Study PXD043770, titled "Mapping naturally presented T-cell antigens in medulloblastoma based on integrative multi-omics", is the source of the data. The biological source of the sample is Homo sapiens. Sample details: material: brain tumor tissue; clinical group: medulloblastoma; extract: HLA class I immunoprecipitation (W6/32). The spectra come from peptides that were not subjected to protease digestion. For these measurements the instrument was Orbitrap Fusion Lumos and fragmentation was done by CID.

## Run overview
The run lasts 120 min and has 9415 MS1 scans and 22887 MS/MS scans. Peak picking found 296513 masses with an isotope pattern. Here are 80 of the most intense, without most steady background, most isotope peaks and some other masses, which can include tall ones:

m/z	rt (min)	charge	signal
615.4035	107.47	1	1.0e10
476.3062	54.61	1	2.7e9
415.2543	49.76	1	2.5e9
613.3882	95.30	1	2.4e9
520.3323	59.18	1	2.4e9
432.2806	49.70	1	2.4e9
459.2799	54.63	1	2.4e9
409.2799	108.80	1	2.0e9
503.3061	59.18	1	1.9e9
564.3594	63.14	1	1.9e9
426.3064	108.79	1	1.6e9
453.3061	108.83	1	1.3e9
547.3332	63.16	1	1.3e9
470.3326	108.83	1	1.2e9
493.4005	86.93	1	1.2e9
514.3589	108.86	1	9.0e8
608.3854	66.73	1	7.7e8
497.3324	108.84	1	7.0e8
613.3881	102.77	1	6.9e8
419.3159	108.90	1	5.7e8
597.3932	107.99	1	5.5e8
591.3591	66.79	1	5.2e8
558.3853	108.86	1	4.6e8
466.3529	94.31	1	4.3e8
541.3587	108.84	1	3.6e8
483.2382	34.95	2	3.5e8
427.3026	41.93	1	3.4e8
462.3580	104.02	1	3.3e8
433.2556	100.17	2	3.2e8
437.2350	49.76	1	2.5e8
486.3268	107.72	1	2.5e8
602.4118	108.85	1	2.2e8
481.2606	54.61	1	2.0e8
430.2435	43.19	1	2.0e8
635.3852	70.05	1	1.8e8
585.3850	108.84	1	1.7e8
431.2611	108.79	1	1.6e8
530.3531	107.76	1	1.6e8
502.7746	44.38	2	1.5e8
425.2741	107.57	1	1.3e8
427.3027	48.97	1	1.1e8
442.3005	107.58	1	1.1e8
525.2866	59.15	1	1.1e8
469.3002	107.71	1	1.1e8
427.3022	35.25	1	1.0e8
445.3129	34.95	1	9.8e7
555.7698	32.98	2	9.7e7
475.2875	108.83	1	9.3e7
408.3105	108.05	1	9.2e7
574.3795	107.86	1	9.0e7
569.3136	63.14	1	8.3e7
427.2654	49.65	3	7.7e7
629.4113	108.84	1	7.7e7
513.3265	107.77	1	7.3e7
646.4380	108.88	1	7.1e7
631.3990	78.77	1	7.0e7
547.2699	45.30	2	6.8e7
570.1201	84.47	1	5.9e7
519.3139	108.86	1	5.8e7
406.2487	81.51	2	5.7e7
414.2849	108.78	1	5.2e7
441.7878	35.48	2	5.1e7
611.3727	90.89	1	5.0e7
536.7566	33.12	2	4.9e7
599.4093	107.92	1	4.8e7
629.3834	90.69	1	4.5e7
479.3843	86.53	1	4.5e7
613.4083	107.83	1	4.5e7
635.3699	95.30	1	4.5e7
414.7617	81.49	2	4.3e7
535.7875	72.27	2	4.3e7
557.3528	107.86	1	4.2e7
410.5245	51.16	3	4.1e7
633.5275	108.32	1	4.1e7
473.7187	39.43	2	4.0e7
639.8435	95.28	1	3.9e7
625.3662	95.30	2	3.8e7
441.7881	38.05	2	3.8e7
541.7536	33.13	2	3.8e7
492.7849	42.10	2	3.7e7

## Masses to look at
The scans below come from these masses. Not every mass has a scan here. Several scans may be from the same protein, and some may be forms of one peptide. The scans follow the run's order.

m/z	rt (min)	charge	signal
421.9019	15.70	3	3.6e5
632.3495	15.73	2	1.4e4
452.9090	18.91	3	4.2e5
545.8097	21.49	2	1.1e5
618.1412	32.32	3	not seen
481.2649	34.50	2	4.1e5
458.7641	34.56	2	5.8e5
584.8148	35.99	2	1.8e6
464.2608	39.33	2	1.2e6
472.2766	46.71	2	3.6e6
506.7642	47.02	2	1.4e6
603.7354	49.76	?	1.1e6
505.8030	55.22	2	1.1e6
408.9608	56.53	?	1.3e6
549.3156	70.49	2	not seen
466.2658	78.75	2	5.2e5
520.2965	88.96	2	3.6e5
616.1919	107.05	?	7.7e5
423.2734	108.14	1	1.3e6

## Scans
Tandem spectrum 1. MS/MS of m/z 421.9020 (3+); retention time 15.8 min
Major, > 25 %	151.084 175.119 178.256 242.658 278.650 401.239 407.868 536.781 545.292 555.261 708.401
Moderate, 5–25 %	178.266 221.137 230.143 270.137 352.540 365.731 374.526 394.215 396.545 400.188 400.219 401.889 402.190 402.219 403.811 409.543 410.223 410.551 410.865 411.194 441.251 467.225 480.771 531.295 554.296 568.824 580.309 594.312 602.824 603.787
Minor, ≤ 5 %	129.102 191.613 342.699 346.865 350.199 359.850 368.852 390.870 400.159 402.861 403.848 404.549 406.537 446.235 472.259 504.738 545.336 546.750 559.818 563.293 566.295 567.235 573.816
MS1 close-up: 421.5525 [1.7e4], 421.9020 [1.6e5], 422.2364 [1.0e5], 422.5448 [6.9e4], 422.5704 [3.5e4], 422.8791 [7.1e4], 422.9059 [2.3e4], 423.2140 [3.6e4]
Rank 1: RQRDKLYER, 99%
Protein: Transcriptional regulator protein Pur-beta (PURB, Q96QR8)
Ion assignments:
- y1, 175.119
- b3(2+), 221.137
- b4-NH3(2+), 270.137
- b4(2+), 278.650
- b5(2+), 342.699
- y3, 467.225
- b7-NH3(2+), 472.259
- b7(2+), 480.771
- b8-NH3(2+), 536.781
- b8(2+), 545.292
- y8(2+), 554.296
- y4, 580.309
- y5, 708.401

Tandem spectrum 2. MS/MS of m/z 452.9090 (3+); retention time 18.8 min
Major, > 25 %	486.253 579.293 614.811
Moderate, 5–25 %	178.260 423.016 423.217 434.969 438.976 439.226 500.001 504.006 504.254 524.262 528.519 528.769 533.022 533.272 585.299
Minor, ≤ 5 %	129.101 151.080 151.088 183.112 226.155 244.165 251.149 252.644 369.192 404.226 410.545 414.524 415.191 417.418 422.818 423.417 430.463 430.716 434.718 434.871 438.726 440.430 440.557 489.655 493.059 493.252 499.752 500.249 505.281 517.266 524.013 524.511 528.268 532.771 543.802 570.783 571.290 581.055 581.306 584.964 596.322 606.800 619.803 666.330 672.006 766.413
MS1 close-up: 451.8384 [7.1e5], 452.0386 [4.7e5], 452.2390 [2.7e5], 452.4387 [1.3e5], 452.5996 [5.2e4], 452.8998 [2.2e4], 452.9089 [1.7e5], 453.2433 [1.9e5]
Rank 1: KAWPRNAETQR, 99%
Protein: Proteasome adapter and scaffold protein ECM29 (ECPAS, Q5VYK3)
Ion assignments:
- b2-NH3, 183.112
- b3-NH3, 369.192
- y3, 404.226
- y8(2+), 486.253
- y4, 533.272
- y9-NH3(2+), 570.783
- y9-NH3(2+) isotope, 571.290
- y9(2+), 579.293
- y10(2+), 614.811

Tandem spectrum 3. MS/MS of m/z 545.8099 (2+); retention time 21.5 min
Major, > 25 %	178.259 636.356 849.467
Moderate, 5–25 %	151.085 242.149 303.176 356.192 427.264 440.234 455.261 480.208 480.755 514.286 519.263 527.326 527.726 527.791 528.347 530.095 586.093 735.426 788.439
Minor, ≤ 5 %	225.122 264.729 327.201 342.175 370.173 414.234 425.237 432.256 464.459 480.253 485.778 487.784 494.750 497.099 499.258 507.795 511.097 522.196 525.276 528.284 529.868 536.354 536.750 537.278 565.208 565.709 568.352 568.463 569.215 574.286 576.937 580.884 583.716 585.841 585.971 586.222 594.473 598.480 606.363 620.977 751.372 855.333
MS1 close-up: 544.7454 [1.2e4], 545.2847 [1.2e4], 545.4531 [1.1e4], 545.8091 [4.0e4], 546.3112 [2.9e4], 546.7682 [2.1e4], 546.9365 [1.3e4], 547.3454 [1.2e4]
Rank 1: IQNVPVHQR, 99%
Protein: Protein furry homolog-like (FRYL, O94915)
Ion assignments:
- b2-NH3, 225.122
- b2, 242.149
- y2, 303.176
- QNV internal, 342.175
- b3, 356.192
- y7(2+), 425.237
- a4, 427.264
- y3, 440.234
- b4, 455.261
- y8-NH3(2+), 480.755
- y5, 636.356
- y6, 735.426
- b7, 788.439
- y7, 849.467

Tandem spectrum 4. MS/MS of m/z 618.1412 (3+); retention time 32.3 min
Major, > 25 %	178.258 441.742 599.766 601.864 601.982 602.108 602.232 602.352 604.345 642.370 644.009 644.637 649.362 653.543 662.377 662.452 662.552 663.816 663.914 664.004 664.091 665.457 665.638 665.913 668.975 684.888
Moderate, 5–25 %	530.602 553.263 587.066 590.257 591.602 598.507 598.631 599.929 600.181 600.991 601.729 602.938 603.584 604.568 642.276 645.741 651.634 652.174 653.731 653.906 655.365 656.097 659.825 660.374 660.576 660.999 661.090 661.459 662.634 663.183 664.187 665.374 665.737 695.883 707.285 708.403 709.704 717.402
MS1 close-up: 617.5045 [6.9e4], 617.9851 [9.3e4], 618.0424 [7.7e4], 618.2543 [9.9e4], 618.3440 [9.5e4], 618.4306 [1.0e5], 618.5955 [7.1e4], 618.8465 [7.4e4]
Rank 1: no confident match

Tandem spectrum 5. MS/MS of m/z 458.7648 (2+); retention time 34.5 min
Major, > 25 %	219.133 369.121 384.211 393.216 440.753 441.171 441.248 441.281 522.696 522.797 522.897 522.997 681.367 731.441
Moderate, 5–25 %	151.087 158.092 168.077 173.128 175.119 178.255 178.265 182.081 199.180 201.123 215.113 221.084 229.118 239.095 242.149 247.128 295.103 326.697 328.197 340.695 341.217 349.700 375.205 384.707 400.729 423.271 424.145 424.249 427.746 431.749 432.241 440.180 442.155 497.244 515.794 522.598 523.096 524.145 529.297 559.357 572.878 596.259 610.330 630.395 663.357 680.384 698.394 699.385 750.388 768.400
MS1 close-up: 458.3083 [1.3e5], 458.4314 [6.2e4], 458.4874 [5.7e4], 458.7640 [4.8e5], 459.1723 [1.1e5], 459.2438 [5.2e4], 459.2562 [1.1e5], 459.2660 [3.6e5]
Rank 1: QGTARLASL, 95%
Protein: Matrin-3 (MATR3, P43243)
Ion assignments:
- a2, 158.092
- b2-H2O, 168.077
- y2-H2O, 201.123
- y2, 219.133
- b7-H2O(2+), 340.695
- b7(2+), 349.700
- b8-H2O(2+), 384.211
- b8-NH3(2+), 384.707
- b8(2+), 393.216
- b5-NH3, 497.244
- y5, 559.357
- b6-NH3, 610.330
- y6, 630.395
- b7-H2O, 680.384
- b7-NH3, 681.367
- b7, 698.394
- y7, 731.441
- b8-NH3, 768.400

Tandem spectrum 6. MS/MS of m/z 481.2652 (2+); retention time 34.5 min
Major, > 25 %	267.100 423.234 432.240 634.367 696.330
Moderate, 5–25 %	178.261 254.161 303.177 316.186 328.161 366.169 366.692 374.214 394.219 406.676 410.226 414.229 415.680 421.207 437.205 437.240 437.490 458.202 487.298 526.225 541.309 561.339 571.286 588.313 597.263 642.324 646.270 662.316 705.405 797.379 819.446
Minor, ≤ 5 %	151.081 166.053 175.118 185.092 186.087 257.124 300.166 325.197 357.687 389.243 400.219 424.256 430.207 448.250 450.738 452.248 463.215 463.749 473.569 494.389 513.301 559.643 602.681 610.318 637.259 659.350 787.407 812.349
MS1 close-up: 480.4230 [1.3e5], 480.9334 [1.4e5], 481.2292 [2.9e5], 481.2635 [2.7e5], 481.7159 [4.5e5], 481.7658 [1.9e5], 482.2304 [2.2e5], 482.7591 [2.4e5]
Rank 1: AANAFLAQR, 99%
Protein: UDP-glucose 6-dehydrogenase (UGDH, O60701)
Ion assignments:
- y1, 175.118
- b3, 257.124
- a4, 300.166
- y2, 303.177
- b4, 328.161
- y3, 374.214
- y7(2+), 410.226
- b5-NH3, 458.202
- y4, 487.298
- b6-NH3, 571.286
- b6, 588.313
- y5, 634.367
- b7-NH3, 642.324
- b7, 659.350
- y6, 705.405
- b8, 787.407
- y7, 819.446
Looks chimeric with: NADPQAVTM(ox) (2+, m/z 481.72): y1 166.053, b2 186.087, y2 267.100, y3 366.169, y4 437.205, b5 526.225, b6 597.263, y6 662.316, b7 696.330, b8 797.379

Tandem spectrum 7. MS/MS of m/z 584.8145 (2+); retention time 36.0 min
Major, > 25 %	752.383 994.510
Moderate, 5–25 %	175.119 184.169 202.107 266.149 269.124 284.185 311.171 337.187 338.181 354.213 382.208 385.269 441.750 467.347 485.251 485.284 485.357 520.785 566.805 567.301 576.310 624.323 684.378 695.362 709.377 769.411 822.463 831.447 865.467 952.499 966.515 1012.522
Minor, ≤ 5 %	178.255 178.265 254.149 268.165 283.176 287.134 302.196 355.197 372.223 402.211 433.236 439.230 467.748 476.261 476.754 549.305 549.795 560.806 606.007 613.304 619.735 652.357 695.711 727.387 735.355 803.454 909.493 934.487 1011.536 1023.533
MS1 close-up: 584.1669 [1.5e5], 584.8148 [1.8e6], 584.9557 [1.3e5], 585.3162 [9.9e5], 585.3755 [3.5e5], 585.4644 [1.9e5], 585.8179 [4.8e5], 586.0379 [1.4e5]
Rank 1: AGASLGARFYR, 99%
Protein: NADH dehydrogenase [ubiquinone] 1 alpha subcomplex subunit 4-like 2 (NDUFA4L2, Q9NRX3)
Ion assignments:
- y1, 175.119
- b4-H2O, 269.124
- b4, 287.134
- y2, 338.181
- b5-H2O, 382.208
- y7-NH3(2+), 433.236
- b6-H2O, 439.230
- y7(2+), 441.750
- y8-H2O(2+), 476.261
- y8-NH3(2+), 476.754
- y3, 485.251
- y9(2+), 520.785
- y4-NH3, 624.323
- b8, 684.378
- y5-NH3, 695.362
- y6-NH3, 752.383
- y6, 769.411
- a9, 803.454
- b9, 831.447
- y7-NH3, 865.467
- y8-NH3, 952.499
- a10, 966.515
- b10, 994.510
- y9-NH3, 1023.533

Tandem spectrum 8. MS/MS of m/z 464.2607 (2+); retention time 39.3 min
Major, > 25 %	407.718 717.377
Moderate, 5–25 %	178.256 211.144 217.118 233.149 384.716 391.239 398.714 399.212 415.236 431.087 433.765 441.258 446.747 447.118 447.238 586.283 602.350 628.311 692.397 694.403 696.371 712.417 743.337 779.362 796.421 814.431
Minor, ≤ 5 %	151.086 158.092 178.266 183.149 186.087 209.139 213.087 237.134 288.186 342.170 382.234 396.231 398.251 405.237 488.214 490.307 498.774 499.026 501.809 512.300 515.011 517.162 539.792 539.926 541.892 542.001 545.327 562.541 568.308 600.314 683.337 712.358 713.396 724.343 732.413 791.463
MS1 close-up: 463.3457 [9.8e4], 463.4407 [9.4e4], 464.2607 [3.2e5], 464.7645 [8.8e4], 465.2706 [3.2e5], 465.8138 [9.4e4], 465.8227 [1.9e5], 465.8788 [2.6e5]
Rank 1: LPDGGKEVL, 99%
Protein: Ribonuclease 3 (DROSHA, Q9NRR4)
Ion assignments:
- a2, 183.149
- b2, 211.144
- PD internal, 213.087
- b8(2+), 398.714
- y8(2+), 407.718
- y5, 545.327
- b6, 568.308
- y6, 602.350
- y7, 717.377
- b8, 796.421
- y8, 814.431

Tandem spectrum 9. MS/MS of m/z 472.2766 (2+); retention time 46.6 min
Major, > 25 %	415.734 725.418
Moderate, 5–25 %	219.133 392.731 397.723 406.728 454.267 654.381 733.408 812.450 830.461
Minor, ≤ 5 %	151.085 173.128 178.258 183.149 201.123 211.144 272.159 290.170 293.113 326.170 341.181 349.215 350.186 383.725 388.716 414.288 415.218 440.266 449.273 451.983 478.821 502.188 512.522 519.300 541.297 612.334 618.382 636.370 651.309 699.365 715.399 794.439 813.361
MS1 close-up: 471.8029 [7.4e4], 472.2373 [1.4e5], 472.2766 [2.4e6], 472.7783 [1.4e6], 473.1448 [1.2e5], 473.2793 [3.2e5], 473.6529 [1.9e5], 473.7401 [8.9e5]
Rank 1: LPDKSIASL, 99%
Protein: REST corepressor 1 (RCOR1, Q9UKL0)
Ion assignments:
- a2, 183.149
- y2-H2O, 201.123
- b2, 211.144
- y2, 219.133
- y3-H2O, 272.159
- y3, 290.170
- b3, 326.170
- PDK internal, 341.181
- b8-H2O(2+), 397.723
- b8(2+), 406.728
- y8(2+), 415.734
- b4, 454.267
- b5, 541.297
- PDKSIA internal, 612.334
- y6, 618.382
- b6-H2O, 636.370
- b6, 654.381
- y7-H2O, 715.399
- b7, 725.418
- y7, 733.408
- b8-H2O, 794.439
- b8, 812.450
- y8, 830.461

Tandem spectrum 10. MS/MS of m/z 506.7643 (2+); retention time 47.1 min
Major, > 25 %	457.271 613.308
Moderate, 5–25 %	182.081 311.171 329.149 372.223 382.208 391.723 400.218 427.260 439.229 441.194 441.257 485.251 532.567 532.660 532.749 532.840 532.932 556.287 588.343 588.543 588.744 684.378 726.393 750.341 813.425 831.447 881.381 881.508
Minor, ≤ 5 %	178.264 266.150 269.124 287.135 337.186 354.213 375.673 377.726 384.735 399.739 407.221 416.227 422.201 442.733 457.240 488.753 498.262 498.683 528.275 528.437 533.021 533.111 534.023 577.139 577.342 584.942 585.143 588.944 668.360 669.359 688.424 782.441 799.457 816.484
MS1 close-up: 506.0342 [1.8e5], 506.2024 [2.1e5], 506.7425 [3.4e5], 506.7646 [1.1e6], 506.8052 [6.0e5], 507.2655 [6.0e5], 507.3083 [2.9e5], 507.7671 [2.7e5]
Against scan 7, the neutral mass is about 156.10 Da lighter. Recurring here: that scan's b4, b8 and b9. Moved by the same mass, divided by the ion's charge: scan 7's y2 to 182.081 (y1 here), y3 to 329.149 (y2 here), y6 to 613.308 (y5 here), y9(2+) to 442.733 (y8(2+) here).
Rank 1: AGASLGARFY, 99%
Protein: NADH dehydrogenase [ubiquinone] 1 alpha subcomplex subunit 4-like 2 (NDUFA4L2, Q9NRX3)
Ion assignments:
- y1, 182.081
- b4-H2O, 269.124
- b4, 287.135
- y2, 329.149
- a5, 372.223
- b5-H2O, 382.208
- b5, 400.218
- b9(2+), 416.227
- b6-H2O, 439.229
- y8(2+), 442.733
- b6, 457.240
- y3, 485.251
- b7, 528.275
- y4, 556.287
- y5, 613.308
- b8, 684.378
- y6, 726.393
- y7, 813.425
- b9, 831.447
Looks chimeric with: VPQDTKLVL (2+, m/z 506.81): b6 669.359, y6 688.424, b7 782.441, y7 816.484, b8 881.508

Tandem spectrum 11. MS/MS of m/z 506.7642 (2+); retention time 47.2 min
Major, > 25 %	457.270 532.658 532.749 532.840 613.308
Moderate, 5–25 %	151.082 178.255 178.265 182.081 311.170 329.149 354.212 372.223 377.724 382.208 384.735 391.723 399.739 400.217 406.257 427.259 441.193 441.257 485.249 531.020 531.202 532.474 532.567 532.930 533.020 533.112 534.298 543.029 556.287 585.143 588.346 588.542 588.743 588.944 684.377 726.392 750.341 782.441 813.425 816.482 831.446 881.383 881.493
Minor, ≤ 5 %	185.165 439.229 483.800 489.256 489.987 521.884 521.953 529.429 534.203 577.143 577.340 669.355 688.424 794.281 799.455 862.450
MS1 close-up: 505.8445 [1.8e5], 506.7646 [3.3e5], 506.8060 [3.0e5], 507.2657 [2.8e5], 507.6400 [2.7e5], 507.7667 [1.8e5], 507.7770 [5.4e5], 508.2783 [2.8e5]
The same precursor as scan 10 and at about the same time. Recurring here: scan 10's b9, y1, y2, y3, y4, y5, y6 and y7.
Rank 1: AGASLGARFY, 99%
Protein: NADH dehydrogenase [ubiquinone] 1 alpha subcomplex subunit 4-like 2 (NDUFA4L2, Q9NRX3)
Ion assignments:
- y1, 182.081
- y2, 329.149
- a5, 372.223
- b5-H2O, 382.208
- b5, 400.217
- b6-H2O, 439.229
- y3, 485.249
- y4, 556.287
- y5, 613.308
- b8, 684.377
- y6, 726.392
- y7, 813.425
- b9, 831.446
Looks chimeric with: VPQDTKLVL (2+, m/z 506.81): b6 669.355, y6 688.424, b7 782.441, y7 816.482

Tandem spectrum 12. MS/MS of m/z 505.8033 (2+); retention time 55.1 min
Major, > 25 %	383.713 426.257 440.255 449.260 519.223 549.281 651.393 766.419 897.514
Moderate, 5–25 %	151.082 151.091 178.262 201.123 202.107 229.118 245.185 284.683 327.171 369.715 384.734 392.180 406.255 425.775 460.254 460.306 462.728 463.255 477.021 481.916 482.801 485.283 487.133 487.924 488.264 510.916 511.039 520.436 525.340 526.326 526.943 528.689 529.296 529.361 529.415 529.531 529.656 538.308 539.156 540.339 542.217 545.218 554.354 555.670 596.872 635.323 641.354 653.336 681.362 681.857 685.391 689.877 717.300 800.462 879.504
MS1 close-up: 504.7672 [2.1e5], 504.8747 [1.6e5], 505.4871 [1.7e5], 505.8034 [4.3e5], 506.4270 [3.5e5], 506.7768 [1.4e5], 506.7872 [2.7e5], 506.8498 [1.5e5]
Rank 1: IPNRGIDLL, 99%
Protein: Matrin-3 (MATR3, P43243)
Ion assignments:
- y2, 245.185
- b7(2+), 383.713
- b8(2+), 440.255
- y8(2+), 449.260
- b5, 538.308
- b6, 651.393
- PNRGID internal, 653.336
- b7, 766.419
- y7, 800.462
- b8, 879.504
- y8, 897.514

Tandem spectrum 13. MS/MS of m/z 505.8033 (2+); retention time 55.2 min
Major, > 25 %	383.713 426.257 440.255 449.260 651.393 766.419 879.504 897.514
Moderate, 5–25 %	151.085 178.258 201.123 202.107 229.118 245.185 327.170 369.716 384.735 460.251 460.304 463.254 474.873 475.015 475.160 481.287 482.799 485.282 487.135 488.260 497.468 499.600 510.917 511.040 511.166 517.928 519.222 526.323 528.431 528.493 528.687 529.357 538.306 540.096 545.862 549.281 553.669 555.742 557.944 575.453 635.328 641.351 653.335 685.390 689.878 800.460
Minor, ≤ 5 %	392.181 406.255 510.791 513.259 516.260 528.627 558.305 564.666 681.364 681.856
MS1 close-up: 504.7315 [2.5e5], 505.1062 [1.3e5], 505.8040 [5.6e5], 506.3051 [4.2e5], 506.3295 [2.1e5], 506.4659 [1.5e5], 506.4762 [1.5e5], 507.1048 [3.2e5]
Same precursor as scan 12 and at about the same time. Recurring here: scan 12's b7, b7(2+), b8, b8(2+), y2, y7, y8 and y8(2+).
Rank 1: IPNRGIDLL, 99%
Protein: Matrin-3 (MATR3, P43243)
Ion assignments:
- ID-CO internal, 201.123
- ID internal, 229.118
- y2, 245.185
- b7(2+), 383.713
- b8(2+), 440.255
- y8(2+), 449.260
- b4, 481.287
- b5, 538.306
- b6, 651.393
- PNRGID internal, 653.335
- b7, 766.419
- y7, 800.460
- b8, 879.504
- y8, 897.514

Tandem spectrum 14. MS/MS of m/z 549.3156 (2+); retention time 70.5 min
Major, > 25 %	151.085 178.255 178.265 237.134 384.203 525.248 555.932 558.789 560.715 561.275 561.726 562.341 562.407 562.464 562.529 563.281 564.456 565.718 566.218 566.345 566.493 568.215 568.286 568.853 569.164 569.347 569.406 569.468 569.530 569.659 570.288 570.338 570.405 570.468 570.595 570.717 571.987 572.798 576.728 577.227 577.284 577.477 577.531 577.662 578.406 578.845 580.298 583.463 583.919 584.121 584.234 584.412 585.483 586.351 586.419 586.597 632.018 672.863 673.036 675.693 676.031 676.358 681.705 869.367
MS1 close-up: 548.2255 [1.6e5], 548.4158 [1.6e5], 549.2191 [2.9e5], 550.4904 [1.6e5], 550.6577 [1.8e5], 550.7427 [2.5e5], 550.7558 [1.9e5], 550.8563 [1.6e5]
Rank 1: no confident match

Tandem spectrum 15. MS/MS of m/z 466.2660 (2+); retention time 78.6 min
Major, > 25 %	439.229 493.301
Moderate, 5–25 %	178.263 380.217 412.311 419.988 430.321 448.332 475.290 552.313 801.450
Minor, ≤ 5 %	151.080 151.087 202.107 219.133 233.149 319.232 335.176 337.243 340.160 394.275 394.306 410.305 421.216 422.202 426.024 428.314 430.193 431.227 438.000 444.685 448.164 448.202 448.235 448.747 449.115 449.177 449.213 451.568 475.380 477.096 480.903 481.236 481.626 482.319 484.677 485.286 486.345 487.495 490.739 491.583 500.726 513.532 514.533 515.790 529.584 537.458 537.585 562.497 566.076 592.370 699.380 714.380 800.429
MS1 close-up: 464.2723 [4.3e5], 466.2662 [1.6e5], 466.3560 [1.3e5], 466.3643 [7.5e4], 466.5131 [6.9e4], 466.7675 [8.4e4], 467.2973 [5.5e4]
Rank 1: GPNAVIFTL, 90%; NPNLLFTL, 5%
Protein: Diphosphomevalonate decarboxylase (MVD, P53602)
Ion assignments (first sequence):
- y2, 233.149
- b4, 340.160
- y3, 380.217
- b5-H2O, 421.216
- b5-NH3, 422.202
- b5, 439.229
- y4-H2O, 475.290
- y4, 493.301
- b6, 552.313
- y5, 592.370
- b7, 699.380
- b8, 800.429

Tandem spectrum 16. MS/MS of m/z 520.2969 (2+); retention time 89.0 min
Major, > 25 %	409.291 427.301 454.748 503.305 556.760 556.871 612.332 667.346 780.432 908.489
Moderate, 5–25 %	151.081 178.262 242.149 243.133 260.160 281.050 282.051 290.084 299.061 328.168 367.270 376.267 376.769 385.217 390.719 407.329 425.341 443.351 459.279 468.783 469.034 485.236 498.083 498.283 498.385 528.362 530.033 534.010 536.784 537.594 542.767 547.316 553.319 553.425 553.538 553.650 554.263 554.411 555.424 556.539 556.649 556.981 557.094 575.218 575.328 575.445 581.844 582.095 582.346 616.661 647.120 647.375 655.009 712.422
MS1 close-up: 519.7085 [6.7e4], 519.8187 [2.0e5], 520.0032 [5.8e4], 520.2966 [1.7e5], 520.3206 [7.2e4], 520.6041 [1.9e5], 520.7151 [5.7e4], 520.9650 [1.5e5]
Rank 1: MPVPEILQL, 99%
Protein: Renalase (RNLS, Q5VYX0)
Ion assignments:
- y2-H2O, 242.149
- y2-NH3, 243.133
- y2, 260.160
- b3, 328.168
- b5, 554.263
- b6, 667.346
- y6, 712.422
- b7, 780.432
- b8, 908.489

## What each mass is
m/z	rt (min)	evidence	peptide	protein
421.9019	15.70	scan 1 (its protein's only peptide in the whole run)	RQRDKLYER	PURB (rests on one peptide)
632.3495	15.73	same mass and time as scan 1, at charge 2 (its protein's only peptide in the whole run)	RQRDKLYER	PURB (rests on one peptide)
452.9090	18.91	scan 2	KAWPRNAETQR	ECPAS
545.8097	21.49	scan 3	IQNVPVHQR	FRYL
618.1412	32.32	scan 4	unknown	-
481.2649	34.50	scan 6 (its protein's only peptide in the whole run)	AANAFLAQR	UGDH (rests on one peptide)
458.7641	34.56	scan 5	QGTARLASL	MATR3
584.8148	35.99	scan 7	AGASLGARFYR	NDUFA4L2
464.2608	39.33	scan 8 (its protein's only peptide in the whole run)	LPDGGKEVL	DROSHA (rests on one peptide)
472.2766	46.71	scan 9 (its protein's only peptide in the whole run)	LPDKSIASL	RCOR1 (rests on one peptide)
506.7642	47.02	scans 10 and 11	AGASLGARFY	NDUFA4L2
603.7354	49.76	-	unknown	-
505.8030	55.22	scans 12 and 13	IPNRGIDLL	MATR3
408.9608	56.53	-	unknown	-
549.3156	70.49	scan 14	unknown	-
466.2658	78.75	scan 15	GPNAVIFTL	MVD
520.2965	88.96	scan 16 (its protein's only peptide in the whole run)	MPVPEILQL	RNLS (rests on one peptide)
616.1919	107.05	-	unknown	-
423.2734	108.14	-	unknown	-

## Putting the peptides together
- Scans 5, 12 and 13: 2 peptides of Matrin-3 (MATR3, P43243). These scans cover residues 47-55 and 579-587 of its 847 residues.
- Scans 7, 10 and 11: 2 peptides of NADH dehydrogenase [ubiquinone] 1 alpha subcomplex subunit 4-like 2 (NDUFA4L2, Q9NRX3). These scans cover residues 2-12 of its 87 residues.